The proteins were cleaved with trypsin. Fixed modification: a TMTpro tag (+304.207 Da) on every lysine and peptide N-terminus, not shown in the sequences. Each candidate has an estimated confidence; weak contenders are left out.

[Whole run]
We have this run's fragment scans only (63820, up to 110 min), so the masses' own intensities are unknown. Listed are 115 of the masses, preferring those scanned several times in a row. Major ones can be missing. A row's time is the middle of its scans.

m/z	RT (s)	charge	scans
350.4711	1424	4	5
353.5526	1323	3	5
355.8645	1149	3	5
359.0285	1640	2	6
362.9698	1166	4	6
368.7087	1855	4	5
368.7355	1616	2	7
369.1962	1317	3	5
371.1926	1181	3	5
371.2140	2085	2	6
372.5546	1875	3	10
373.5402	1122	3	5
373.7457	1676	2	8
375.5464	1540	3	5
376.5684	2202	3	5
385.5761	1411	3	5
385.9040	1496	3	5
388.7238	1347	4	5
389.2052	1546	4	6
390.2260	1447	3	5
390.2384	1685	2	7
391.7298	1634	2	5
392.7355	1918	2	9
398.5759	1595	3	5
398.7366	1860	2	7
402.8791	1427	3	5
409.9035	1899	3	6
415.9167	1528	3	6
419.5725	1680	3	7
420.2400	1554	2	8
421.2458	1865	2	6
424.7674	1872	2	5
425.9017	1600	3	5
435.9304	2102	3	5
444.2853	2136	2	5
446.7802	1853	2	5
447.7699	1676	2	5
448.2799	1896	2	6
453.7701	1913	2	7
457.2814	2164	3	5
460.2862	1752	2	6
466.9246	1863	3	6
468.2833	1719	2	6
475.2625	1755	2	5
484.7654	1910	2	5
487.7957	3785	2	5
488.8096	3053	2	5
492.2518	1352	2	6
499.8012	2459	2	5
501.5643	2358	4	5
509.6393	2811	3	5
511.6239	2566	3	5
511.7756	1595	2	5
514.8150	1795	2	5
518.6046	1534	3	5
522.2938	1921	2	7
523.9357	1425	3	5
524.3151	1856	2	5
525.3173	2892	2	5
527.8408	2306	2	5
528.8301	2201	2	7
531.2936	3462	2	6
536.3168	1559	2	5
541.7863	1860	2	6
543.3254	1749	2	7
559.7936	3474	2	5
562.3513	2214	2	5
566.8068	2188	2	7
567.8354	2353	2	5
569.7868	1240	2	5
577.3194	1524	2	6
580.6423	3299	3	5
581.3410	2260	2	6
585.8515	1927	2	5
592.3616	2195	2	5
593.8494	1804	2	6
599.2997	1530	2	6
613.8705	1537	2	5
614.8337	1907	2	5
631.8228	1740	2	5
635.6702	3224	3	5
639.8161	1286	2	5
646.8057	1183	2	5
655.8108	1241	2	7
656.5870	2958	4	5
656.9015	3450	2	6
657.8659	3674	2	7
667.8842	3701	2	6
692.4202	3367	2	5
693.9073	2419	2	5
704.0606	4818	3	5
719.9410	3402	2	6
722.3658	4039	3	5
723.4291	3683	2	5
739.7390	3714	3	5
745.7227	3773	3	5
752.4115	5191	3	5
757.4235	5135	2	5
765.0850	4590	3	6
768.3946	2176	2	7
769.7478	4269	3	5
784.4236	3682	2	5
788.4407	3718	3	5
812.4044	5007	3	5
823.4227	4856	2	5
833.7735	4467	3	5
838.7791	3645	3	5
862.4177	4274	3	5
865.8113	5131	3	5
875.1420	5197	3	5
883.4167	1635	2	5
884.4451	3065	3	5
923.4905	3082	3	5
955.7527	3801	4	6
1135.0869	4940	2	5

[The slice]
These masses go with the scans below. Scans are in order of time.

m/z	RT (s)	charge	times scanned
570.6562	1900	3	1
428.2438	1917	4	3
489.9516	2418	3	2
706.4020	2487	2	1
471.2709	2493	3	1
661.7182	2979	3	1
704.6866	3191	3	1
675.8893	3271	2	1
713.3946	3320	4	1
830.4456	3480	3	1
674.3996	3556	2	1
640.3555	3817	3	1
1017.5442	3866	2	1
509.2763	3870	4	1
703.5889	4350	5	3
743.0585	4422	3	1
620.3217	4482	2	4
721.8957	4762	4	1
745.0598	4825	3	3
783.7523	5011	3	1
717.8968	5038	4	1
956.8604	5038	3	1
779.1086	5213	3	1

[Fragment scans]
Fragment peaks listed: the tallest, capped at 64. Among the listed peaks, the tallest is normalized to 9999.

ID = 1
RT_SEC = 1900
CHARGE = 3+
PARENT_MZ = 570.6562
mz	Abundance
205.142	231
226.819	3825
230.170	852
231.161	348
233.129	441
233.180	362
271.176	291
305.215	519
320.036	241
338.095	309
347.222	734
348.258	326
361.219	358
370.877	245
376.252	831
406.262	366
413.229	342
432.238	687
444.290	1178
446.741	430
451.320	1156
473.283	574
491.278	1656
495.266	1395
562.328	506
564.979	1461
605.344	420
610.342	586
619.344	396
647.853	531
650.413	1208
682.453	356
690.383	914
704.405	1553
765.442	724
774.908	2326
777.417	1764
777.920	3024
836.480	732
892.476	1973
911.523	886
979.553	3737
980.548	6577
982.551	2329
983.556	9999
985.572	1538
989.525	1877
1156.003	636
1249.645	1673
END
Proposed sequence: RPYPPGQHGLQR
How sure: 0.98
Fragment annotation:
473.283 y4
610.342 y5
892.476 y8
446.741 y8^2+
989.525 y9
495.266 y9^2+
1249.645 y11
231.161 b1^2+
361.219 b3^2+
619.344 b8^2+
647.853 b9^2+
271.176 b2-NH3^2+
564.979 prec-NH3^3+
305.215 tag ion

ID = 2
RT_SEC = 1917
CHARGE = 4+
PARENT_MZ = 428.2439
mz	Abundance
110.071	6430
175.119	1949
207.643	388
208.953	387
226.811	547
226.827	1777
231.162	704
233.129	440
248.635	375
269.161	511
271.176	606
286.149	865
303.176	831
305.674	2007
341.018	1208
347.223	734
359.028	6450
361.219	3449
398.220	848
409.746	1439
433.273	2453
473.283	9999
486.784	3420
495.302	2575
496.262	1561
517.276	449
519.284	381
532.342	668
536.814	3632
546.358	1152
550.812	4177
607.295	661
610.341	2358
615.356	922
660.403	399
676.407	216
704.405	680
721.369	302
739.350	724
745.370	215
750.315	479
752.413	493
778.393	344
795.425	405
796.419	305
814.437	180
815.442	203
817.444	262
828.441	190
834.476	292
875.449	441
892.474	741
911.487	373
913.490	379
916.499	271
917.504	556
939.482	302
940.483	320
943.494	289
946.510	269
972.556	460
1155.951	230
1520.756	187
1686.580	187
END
The same neutral mass as scan 1, in a different charge state and at about the same time. Recurring here: that scan's b1^2+, b3^2+, y4, y5 and y8.
Proposed sequence: RPYPPGQHGLQR
How sure: 0.99
Fragment annotation:
175.119 y1
303.176 y2
473.283 y4
610.341 y5
305.674 y5^2+
795.425 y7
892.474 y8
231.162 b1^2+
361.219 b3^2+
409.746 b4^2+
972.556 b6
486.784 b6^2+
550.812 b7^2+
286.149 y2-NH3
721.369 y6-NH3
778.393 y7-NH3
875.449 y8-NH3
271.176 b2-NH3^2+
110.071 immonium H

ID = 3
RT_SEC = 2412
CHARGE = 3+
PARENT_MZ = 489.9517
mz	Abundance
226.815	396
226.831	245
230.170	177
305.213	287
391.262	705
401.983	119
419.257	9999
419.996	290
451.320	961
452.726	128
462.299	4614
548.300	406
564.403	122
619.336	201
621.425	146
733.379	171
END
Proposed sequence: NEANNGLK
How sure: 0.99
Fragment annotation:
451.320 y1
564.403 y2
621.425 y3
419.257 b1
548.300 b2
619.336 b3
733.379 b4
391.262 a1
305.213 tag ion

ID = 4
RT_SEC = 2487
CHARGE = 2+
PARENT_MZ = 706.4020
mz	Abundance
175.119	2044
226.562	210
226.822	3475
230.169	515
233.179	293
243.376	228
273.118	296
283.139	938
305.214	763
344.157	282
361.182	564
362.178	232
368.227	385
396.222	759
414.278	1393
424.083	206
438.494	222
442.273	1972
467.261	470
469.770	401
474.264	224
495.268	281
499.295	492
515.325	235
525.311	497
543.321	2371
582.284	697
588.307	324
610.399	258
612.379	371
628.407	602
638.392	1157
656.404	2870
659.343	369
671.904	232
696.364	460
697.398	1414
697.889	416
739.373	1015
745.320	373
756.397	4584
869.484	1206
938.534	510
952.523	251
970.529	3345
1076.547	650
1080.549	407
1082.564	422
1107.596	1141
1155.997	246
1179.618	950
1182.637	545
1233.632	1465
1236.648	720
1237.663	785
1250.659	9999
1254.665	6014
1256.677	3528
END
Proposed sequence: HTIPANIADR
How sure: 0.99
Fragment annotation:
175.119 y1
361.182 y3
474.264 y4
588.307 y5
659.343 y6
756.397 y7
869.484 y8
970.529 y9
442.273 b1
543.321 b2
656.404 b3
938.534 b6
469.770 b6^2+
273.118 y2-NH3
344.157 y3-NH3
739.373 y7-NH3
952.523 y9-H2O
525.311 b2-H2O
638.392 b3-H2O
414.278 a1
515.325 a2
628.407 a3
697.398 prec-H2O^2+
697.889 prec-NH3^2+
283.139 internal PAN
396.222 internal IPAN
467.261 internal PANIA
582.284 internal PANIAD
305.214 tag ion

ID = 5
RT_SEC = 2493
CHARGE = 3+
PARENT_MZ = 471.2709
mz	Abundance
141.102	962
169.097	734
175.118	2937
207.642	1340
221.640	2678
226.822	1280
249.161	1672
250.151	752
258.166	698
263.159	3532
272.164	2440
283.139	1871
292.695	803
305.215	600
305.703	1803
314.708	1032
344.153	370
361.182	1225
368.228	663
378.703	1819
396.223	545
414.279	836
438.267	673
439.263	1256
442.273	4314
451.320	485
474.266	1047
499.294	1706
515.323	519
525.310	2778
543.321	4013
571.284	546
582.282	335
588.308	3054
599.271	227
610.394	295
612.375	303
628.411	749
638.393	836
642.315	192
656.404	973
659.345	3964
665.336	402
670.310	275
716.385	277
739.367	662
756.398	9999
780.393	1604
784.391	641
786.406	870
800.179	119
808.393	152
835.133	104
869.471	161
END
The same neutral mass as scan 4, at another charge and at about the same time. Recurring here: that scan's b2, b3, y1, y3, y4, y5, y6 and y7.
Proposed sequence: HTIPANIADR
How sure: 0.99
Fragment annotation:
175.118 y1
361.182 y3
474.266 y4
588.308 y5
659.345 y6
756.398 y7
378.703 y7^2+
442.273 b1
221.640 b1^2+
543.321 b2
272.164 b2^2+
656.404 b3
344.153 y3-NH3
571.284 y5-NH3
642.315 y6-NH3
739.367 y7-NH3
525.310 b2-H2O
263.159 b2-H2O^2+
638.393 b3-H2O
368.228 b4-H2O^2+
414.279 a1
515.323 a2
628.411 a3
141.102 internal PA-CO
169.097 internal PA
283.139 internal PAN
396.223 internal IPAN
305.215 tag ion

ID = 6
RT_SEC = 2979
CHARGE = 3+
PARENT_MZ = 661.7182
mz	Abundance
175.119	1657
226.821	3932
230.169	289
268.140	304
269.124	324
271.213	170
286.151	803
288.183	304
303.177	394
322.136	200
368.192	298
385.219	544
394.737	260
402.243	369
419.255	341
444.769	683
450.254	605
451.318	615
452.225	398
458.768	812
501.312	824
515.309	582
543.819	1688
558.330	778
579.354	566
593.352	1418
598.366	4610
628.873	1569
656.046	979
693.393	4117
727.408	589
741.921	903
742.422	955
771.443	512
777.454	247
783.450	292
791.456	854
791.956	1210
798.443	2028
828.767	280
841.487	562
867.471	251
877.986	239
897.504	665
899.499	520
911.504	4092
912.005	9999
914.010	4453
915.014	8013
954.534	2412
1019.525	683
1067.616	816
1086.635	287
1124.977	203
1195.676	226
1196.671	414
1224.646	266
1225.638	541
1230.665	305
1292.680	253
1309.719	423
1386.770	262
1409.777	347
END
Proposed sequence: NRVNQLGVAEPVVQR
How sure: 0.99
Fragment annotation:
175.119 y1
303.177 y2
402.243 y3
501.312 y4
598.366 y5
727.408 y6
798.443 y7
897.504 y8
954.534 y9
1067.616 y10
1195.676 y11
1309.719 y12
419.255 b1
288.183 b2^2+
394.737 b4^2+
458.768 b5^2+
515.309 b6^2+
1086.635 b7
543.819 b7^2+
593.352 b8^2+
628.873 b9^2+
693.393 b10^2+
741.921 b11^2+
791.456 b12^2+
286.151 y2-NH3
385.219 y3-NH3
1292.680 y12-NH3
558.330 b2-NH3
771.443 b4-NH3
899.499 b5-NH3
450.254 b5-NH3^2+
656.046 prec-NH3^3+
742.422 b11^2+ isotope
791.956 b12^2+ isotope

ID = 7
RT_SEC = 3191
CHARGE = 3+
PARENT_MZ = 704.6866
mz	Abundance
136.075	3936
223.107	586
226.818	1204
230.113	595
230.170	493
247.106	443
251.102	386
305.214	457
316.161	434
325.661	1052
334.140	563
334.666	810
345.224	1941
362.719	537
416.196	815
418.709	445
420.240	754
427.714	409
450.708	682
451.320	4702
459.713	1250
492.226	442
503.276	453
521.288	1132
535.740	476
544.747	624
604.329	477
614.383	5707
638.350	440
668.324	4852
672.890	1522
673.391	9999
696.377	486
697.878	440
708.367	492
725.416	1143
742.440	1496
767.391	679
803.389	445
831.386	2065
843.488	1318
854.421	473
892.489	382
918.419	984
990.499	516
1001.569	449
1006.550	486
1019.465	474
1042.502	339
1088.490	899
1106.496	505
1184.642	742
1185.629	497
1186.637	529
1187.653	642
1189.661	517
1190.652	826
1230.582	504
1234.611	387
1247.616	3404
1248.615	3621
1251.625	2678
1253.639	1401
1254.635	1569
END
Proposed sequence: DTM(+15.99)YSTSYTQYK
How sure: 0.99
Fragment annotation:
451.320 y1
614.383 y2
742.440 y3
843.488 y4
1006.550 y5
420.240 b1
521.288 b2
668.324 b3
831.386 b4
918.419 b5
1019.465 b6
1106.496 b7
725.416 y3-NH3
503.276 b2-H2O
604.329 b3-CH4SO
767.391 b4-CH4SO
854.421 b5-CH4SO
1042.502 b7-CH4SO
1088.490 b7-H2O
803.389 a4
136.075 immonium Y
305.214 tag ion

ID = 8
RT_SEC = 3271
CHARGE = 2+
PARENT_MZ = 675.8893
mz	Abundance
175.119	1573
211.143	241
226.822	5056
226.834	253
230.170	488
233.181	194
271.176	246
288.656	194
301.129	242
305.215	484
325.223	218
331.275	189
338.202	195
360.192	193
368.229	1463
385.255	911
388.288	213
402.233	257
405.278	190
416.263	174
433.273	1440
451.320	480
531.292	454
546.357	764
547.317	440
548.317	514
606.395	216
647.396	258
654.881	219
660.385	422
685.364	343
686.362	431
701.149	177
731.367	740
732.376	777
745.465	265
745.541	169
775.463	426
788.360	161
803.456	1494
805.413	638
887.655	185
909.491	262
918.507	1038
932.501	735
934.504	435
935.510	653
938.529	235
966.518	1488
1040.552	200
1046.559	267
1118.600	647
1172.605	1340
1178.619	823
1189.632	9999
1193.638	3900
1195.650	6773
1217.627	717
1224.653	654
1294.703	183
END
Proposed sequence: QLEQYPLR
How sure: 0.98
Fragment annotation:
175.119 y1
385.255 y3
548.317 y4
805.413 y6
918.507 y7
433.273 b1
546.357 b2
803.456 b4
966.518 b5
271.176 y2-NH3
368.229 y3-NH3
531.292 y4-NH3
405.278 a1
775.463 a4
938.529 a5
305.215 tag ion

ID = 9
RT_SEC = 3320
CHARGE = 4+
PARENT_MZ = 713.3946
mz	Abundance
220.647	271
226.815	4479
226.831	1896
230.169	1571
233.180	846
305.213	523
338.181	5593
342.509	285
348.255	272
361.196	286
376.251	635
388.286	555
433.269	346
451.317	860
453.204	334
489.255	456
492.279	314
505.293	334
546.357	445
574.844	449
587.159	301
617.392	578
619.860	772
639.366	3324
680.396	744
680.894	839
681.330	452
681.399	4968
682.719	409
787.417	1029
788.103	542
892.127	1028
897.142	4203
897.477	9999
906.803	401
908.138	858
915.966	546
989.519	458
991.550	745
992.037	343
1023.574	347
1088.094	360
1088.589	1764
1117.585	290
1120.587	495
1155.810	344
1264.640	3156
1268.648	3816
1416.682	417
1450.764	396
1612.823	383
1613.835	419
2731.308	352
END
Proposed sequence: AETAEKYGDEQVKQWR
How sure: 0.90
Fragment annotation:
361.196 y2
489.255 y3
574.844 y6^2+
639.366 y7^2+
1612.823 y10
376.251 b1
505.293 b2
619.860 b6^2+
787.417 b9^2+
915.966 b11^2+
788.103 b13^3+
348.255 a1
305.213 tag ion
1613.835 y10 isotope

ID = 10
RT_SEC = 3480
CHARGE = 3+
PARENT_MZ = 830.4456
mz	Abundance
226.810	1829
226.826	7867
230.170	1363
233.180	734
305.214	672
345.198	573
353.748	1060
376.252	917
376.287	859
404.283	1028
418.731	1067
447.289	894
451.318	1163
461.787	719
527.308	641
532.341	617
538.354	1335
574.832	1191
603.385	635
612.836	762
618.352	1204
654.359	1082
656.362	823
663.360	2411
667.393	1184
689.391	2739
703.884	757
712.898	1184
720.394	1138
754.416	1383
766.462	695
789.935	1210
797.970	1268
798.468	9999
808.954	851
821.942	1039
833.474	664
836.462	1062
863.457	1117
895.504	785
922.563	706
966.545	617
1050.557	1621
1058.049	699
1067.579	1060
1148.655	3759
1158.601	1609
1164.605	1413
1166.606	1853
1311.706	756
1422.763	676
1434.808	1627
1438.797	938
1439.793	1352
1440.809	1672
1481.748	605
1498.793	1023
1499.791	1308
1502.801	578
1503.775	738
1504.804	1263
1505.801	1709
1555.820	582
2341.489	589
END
Proposed sequence: AAGNAFVDQYPETDVKR
How sure: 0.99
Fragment annotation:
353.748 y3^2+
922.563 y5
461.787 y5^2+
1148.655 y7
574.832 y7^2+
1311.706 y8
656.362 y8^2+
1439.793 y9
720.394 y9^2+
376.252 b1
447.289 b2
618.352 b4
689.391 b5
836.462 b6
1050.557 b8
1422.763 y9-NH3
305.214 tag ion

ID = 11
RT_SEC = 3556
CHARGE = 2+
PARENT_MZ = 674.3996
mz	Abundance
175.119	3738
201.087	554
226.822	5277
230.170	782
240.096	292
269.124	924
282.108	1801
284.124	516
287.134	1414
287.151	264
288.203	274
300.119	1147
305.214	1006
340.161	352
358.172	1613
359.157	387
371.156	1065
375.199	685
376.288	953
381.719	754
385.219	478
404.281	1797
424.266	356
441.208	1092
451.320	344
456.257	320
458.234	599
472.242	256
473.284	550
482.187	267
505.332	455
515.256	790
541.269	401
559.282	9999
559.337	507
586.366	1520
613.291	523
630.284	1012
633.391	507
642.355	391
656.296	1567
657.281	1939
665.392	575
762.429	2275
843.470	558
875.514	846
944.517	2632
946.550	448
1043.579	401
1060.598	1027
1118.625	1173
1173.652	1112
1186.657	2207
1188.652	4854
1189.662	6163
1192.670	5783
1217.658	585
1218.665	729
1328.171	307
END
Proposed sequence: VTQEIANIR
How sure: 0.99
Fragment annotation:
175.119 y1
288.203 y2
473.284 y4
586.366 y5
843.470 y7
944.517 y8
404.281 b1
505.332 b2
633.391 b3
762.429 b4
875.514 b5
946.550 b6
1060.598 b7
385.219 y3-NH3
456.257 y4-NH3
1043.579 b7-NH3
376.288 a1
665.392 prec-H2O^2+
359.157 internal TQE
472.242 internal TQEI
305.214 tag ion

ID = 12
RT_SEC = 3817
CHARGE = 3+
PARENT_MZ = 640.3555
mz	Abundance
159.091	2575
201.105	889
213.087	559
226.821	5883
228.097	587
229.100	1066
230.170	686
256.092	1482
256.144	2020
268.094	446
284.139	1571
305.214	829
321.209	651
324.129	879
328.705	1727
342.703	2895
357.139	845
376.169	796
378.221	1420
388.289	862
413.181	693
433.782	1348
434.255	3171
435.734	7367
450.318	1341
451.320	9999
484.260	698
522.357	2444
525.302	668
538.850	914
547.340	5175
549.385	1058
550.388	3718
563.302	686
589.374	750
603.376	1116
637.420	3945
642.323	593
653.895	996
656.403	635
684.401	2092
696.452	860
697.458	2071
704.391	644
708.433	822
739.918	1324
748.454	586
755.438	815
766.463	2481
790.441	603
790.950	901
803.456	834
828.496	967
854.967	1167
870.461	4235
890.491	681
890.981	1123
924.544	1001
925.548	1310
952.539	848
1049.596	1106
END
Proposed sequence: Q(+0.98)LHADPWESVK
How sure: 0.99
Fragment annotation:
451.320 y1
550.388 y2
637.420 y3
766.463 y4
952.539 y5
1049.596 y6
525.302 y6^2+
434.255 b1
547.340 b2
684.401 b3
342.703 b3^2+
755.438 b4
378.221 b4^2+
870.461 b5
435.734 b5^2+
484.260 b6^2+
748.454 y4-H2O
656.403 a3
213.087 internal DP
256.144 internal PW-CO
284.139 internal PW
324.129 internal HAD
413.181 internal PWE
159.091 immonium W
305.214 tag ion

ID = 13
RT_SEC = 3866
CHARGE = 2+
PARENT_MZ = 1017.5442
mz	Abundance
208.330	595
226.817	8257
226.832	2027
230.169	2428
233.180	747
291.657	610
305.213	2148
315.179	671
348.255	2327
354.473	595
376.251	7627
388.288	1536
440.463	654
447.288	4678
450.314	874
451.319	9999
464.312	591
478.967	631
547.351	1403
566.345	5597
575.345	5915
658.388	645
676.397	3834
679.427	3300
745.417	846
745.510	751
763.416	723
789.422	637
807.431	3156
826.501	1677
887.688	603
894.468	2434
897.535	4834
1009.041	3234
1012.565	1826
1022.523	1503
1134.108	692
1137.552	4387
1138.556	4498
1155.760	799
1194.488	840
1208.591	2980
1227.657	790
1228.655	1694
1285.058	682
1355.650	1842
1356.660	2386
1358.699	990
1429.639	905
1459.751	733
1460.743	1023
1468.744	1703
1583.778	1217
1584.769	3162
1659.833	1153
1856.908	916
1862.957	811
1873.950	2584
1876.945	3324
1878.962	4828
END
Proposed sequence: AAQTMSQDAFIDK
How sure: 0.99
Fragment annotation:
451.319 y1
566.345 y2
679.427 y3
826.501 y4
897.535 y5
1012.565 y6
1227.657 y8
1358.699 y9
1459.751 y10
376.251 b1
447.288 b2
575.345 b3
676.397 b4
807.431 b5
894.468 b6
1022.523 b7
1137.552 b8
1208.591 b9
1355.650 b10
1468.744 b11
1583.778 b12
658.388 b4-H2O
789.422 b5-H2O
348.255 a1
547.351 a3
1009.041 prec-NH3^2+
305.213 tag ion
1138.556 b8 isotope
1356.660 b10 isotope
1460.743 y10 isotope

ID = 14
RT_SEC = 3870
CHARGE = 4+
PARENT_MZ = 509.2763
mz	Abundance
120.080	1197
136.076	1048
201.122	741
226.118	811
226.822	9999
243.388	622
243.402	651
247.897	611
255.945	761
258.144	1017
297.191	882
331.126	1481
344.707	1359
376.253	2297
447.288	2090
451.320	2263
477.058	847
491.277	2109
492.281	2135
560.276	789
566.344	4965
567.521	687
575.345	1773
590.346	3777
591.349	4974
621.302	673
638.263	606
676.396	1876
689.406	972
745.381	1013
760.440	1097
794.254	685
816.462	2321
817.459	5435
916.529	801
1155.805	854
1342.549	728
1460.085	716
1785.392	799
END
Same neutral mass as scan 13, at another charge and at about the same time. Shared peaks include that scan's b1, b2, b3, b4, y1 and y2.
Proposed sequence: AAQTMSQDAFIDK
How sure: 0.99
Fragment annotation:
451.320 y1
566.344 y2
376.253 b1
447.288 b2
575.345 b3
676.396 b4
331.126 internal SQD
120.080 immonium F

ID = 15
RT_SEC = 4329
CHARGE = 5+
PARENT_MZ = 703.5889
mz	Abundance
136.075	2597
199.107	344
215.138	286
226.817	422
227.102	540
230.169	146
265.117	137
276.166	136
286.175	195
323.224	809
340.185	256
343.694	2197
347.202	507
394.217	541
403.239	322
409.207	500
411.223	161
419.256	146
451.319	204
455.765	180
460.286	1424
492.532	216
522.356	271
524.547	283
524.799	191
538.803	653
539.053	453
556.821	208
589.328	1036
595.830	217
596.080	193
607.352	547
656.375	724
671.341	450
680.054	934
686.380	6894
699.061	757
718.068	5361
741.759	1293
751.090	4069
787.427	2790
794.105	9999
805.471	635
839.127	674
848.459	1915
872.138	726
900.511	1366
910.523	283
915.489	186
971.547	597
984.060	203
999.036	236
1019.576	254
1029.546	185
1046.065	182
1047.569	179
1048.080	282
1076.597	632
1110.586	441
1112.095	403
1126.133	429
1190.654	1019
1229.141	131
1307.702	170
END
Proposed sequence: none found

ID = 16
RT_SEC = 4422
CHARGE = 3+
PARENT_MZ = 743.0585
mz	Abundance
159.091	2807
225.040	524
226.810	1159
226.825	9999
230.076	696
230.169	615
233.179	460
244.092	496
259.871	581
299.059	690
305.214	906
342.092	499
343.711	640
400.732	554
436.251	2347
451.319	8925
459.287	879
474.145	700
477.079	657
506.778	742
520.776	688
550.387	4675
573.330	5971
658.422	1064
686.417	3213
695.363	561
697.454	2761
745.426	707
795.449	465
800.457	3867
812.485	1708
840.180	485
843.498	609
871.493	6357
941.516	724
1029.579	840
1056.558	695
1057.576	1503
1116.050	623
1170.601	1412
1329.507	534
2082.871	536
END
Proposed sequence: PGNINAWDNEDFVK
How sure: 0.99
Fragment annotation:
451.319 y1
550.387 y2
697.454 y3
812.485 y4
941.516 y5
1170.601 y7
459.287 b2
573.330 b3
686.417 b4
800.457 b5
871.493 b6
1057.576 b7
795.449 y4-NH3
658.422 a4
843.498 a6
1029.579 a7
230.076 internal DN
244.092 internal NE
474.145 internal DNED
159.091 immonium W
305.214 tag ion

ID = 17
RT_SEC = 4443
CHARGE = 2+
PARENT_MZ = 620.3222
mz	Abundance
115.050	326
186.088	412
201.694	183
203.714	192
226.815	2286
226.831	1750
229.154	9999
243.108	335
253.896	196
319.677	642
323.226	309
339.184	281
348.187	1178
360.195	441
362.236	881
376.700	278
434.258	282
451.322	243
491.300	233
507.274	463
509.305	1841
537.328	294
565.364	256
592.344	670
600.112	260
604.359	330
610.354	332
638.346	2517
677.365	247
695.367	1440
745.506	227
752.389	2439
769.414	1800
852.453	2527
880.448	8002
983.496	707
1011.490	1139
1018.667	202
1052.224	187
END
Proposed sequence: GFEGGQMPL
How sure: 0.99
Fragment annotation:
229.154 y2
360.195 y3
362.236 b1
509.305 b2
638.346 b3
695.367 b4
752.389 b5
880.448 b6
1011.490 b7
610.354 a3
852.453 a6
983.496 a7
115.050 internal GG
186.088 internal GQ
243.108 internal GGQ

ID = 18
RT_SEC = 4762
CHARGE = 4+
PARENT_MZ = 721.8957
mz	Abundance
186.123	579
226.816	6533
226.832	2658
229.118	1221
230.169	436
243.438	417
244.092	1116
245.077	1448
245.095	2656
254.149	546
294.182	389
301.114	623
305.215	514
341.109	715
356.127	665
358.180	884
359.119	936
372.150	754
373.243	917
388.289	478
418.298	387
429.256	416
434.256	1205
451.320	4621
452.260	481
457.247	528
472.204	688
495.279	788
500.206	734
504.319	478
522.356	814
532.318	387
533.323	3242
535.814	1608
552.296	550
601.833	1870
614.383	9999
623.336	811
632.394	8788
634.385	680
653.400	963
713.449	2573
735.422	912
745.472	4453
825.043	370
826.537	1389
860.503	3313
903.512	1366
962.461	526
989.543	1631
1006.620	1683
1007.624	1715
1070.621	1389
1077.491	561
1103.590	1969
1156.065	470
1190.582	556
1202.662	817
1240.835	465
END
Proposed sequence: EVVIDENVINEGAQPM(+15.99)LVYK
How sure: 0.99
Fragment annotation:
451.320 y1
614.383 y2
713.449 y3
826.537 y4
1070.621 y6
535.814 y6^2+
434.256 b1
533.323 b2
632.394 b3
745.472 b4
860.503 b5
989.543 b6
1103.590 b7
1202.662 b8
1006.620 y6-CH4SO
229.118 internal ID
244.092 internal EN
245.077 internal DE
245.095 internal PM(+15.99)
301.114 internal NEG
341.109 internal DEN-H2O
358.180 internal PM(+15.99)L
359.119 internal DEN
372.150 internal NEGA
457.247 internal PM(+15.99)LV
472.204 internal IDEN
305.215 tag ion
1007.624 y6-CH4SO isotope

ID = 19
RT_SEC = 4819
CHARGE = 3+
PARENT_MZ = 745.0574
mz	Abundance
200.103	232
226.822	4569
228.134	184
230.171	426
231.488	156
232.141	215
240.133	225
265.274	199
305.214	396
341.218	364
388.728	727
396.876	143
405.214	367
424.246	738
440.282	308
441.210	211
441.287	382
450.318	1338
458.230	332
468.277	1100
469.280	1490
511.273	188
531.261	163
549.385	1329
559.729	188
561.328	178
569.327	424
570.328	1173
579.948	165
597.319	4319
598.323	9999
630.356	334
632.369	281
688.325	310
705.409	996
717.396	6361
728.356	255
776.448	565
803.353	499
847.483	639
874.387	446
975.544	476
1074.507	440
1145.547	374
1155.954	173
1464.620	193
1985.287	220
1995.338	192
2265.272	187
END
Proposed sequence: TLADAAQLASLADETPEGR
How sure: 0.90
Fragment annotation:
232.141 y2
688.325 y6
803.353 y7
874.387 y8
1074.507 y10
1145.547 y11
705.409 b4
776.448 b5
847.483 b6
975.544 b7
441.210 y4-NH3
305.214 tag ion

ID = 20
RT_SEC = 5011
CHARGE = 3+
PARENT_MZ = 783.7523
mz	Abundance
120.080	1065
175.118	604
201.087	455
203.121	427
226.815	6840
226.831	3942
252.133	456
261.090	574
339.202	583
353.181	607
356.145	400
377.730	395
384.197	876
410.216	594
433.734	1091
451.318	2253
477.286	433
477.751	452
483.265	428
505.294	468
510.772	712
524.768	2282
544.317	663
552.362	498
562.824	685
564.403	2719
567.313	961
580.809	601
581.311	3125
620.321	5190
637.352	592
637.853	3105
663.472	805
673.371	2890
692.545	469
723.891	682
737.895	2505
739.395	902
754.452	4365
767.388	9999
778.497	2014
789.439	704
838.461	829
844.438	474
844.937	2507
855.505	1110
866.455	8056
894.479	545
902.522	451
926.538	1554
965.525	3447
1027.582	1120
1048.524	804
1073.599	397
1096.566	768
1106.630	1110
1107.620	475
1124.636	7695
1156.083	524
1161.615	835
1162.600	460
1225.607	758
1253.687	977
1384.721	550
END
Proposed sequence: EADFVVMEPTATPLQQLR
How sure: 0.99
Fragment annotation:
175.118 y1
544.317 y4
754.452 y6
377.730 y6^2+
855.505 y7
926.538 y8
1027.582 y9
1124.636 y10
562.824 y10^2+
1253.687 y11
1384.721 y12
505.294 b2
620.321 b3
767.388 b4
866.455 b5
965.525 b6
1096.566 b7
1225.607 b8
1106.630 y10-H2O
1107.620 y10-NH3
739.395 a4
838.461 a5
261.090 internal ME
339.202 internal PLQ
120.080 immonium F

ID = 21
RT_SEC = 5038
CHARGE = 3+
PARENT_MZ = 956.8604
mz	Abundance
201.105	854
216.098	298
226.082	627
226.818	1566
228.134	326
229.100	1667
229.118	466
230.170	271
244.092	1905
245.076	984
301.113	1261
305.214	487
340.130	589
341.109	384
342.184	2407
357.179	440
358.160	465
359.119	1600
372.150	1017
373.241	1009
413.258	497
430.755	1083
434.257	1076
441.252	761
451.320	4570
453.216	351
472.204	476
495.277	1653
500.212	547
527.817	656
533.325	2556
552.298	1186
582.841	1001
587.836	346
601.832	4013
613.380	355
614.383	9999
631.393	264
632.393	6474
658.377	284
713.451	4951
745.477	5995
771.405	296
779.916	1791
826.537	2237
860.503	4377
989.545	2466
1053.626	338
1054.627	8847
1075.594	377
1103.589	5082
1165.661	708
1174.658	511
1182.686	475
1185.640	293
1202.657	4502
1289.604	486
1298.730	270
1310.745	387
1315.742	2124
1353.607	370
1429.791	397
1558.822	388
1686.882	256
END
Relative to scan 18, this peptide measures about 15.99 Da lighter. Recurring here: scan 18's b5, b6, b7, b8, y1, y2, y3 and y4. Moved by the same mass, divided by the ion's charge: scan 18's y6 to 1054.627, y6^2+ to 527.817.
Proposed sequence: EVVIDENVINEGAQPMLVYK
How sure: 0.99
Fragment annotation:
451.320 y1
614.383 y2
713.451 y3
826.537 y4
1054.627 y6
527.817 y6^2+
1182.686 y7
1310.745 y9
434.257 b1
533.325 b2
632.393 b3
745.477 b4
860.503 b5
989.545 b6
1103.589 b7
1202.657 b8
1315.742 b9
1429.791 b10
1558.822 b11
1686.882 b13
1165.661 y7-NH3
1185.640 b8-NH3
1075.594 a7
1174.658 a8
201.105 internal PM-CO
216.098 internal EN-CO
226.082 internal EN-H2O
228.134 internal IN
229.100 internal PM
229.118 internal ID
244.092 internal EN
245.076 internal DE
301.113 internal NEG
341.109 internal DEN-H2O
342.184 internal PML
357.179 internal INE
358.160 internal IDE
359.119 internal DEN
372.150 internal NEGA
441.252 internal PMLV
472.204 internal IDEN
305.214 tag ion

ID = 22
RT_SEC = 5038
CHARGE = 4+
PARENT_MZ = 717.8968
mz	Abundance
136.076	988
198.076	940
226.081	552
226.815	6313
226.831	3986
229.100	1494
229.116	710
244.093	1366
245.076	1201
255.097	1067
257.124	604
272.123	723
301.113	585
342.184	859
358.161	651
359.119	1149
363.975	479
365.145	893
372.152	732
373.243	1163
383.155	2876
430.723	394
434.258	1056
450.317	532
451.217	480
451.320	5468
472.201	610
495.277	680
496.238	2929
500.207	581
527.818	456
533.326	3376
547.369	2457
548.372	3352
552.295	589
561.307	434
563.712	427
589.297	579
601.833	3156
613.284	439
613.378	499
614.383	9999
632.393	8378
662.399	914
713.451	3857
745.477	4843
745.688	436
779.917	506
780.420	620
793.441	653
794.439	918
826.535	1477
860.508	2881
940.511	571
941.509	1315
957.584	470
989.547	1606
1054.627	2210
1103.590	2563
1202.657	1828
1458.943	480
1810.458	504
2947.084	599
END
The same neutral mass as scan 21, at another charge and at about the same time. Shared peaks include that scan's b7, b8, y1, y2, y3, y4, y6 and y6^2+.
Proposed sequence: EVVIDENVINEGAQPMLVYK
How sure: 0.99
Fragment annotation:
451.320 y1
614.383 y2
713.451 y3
826.535 y4
957.584 y5
1054.627 y6
527.818 y6^2+
940.511 y14^2+
434.258 b1
533.326 b2
632.393 b3
745.477 b4
860.508 b5
989.547 b6
1103.590 b7
1202.657 b8
226.081 internal EN-H2O
229.100 internal PM
229.116 internal ID
244.093 internal EN
245.076 internal DE
257.124 internal GAQ
301.113 internal NEG
342.184 internal PML
358.161 internal IDE
359.119 internal DEN
372.152 internal NEGA
472.201 internal IDEN
136.076 immonium Y

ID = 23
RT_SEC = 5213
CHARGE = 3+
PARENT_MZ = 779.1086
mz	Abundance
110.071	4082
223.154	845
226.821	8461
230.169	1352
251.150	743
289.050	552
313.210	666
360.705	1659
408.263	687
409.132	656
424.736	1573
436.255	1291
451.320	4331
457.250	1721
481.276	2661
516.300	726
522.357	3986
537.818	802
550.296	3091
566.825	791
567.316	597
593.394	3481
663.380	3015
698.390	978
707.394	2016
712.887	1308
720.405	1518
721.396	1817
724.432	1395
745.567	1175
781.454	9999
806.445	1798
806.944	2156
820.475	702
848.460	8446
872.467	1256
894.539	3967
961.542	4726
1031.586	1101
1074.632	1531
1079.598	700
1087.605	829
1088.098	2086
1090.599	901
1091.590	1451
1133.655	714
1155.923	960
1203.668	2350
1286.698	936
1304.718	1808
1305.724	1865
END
Proposed sequence: MNIGQILETHLGMAAK
How sure: 0.99
Fragment annotation:
451.320 y1
522.357 y2
593.394 y3
724.432 y4
781.454 y5
894.539 y6
1031.586 y7
516.300 y7^2+
566.825 y8^2+
436.255 b1
550.296 b2
663.380 b3
720.405 b4
848.460 b5
961.542 b6
1074.632 b7
1203.668 b8
1304.718 b9
721.396 b10^2+
806.445 b12^2+
1286.698 b9-H2O
408.263 a1
223.154 internal HL-CO
251.150 internal HL
110.071 immonium H
806.944 b12^2+ isotope
1305.724 b9 isotope

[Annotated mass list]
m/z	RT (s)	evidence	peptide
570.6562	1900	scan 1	RPYPPGQHGLQR
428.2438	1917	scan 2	RPYPPGQHGLQR
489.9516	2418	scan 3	NEANNGLK
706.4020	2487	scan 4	HTIPANIADR
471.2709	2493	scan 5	HTIPANIADR
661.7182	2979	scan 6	NRVNQLGVAEPVVQR
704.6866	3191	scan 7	DTM(+15.99)YSTSYTQYK
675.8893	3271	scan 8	QLEQYPLR
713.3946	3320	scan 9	AETAEKYGDEQVKQWR
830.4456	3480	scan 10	AAGNAFVDQYPETDVKR
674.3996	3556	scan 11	VTQEIANIR
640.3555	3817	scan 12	Q(+0.98)LHADPWESVK
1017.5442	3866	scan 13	AAQTMSQDAFIDK
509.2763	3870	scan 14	AAQTMSQDAFIDK
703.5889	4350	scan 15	no label
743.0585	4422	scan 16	PGNINAWDNEDFVK
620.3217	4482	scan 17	GFEGGQMPL
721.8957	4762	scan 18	EVVIDENVINEGAQPM(+15.99)LVYK
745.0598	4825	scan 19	TLADAAQLASLADETPEGR
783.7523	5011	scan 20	EADFVVMEPTATPLQQLR
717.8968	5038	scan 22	EVVIDENVINEGAQPMLVYK
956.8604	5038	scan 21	EVVIDENVINEGAQPMLVYK
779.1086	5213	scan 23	MNIGQILETHLGMAAK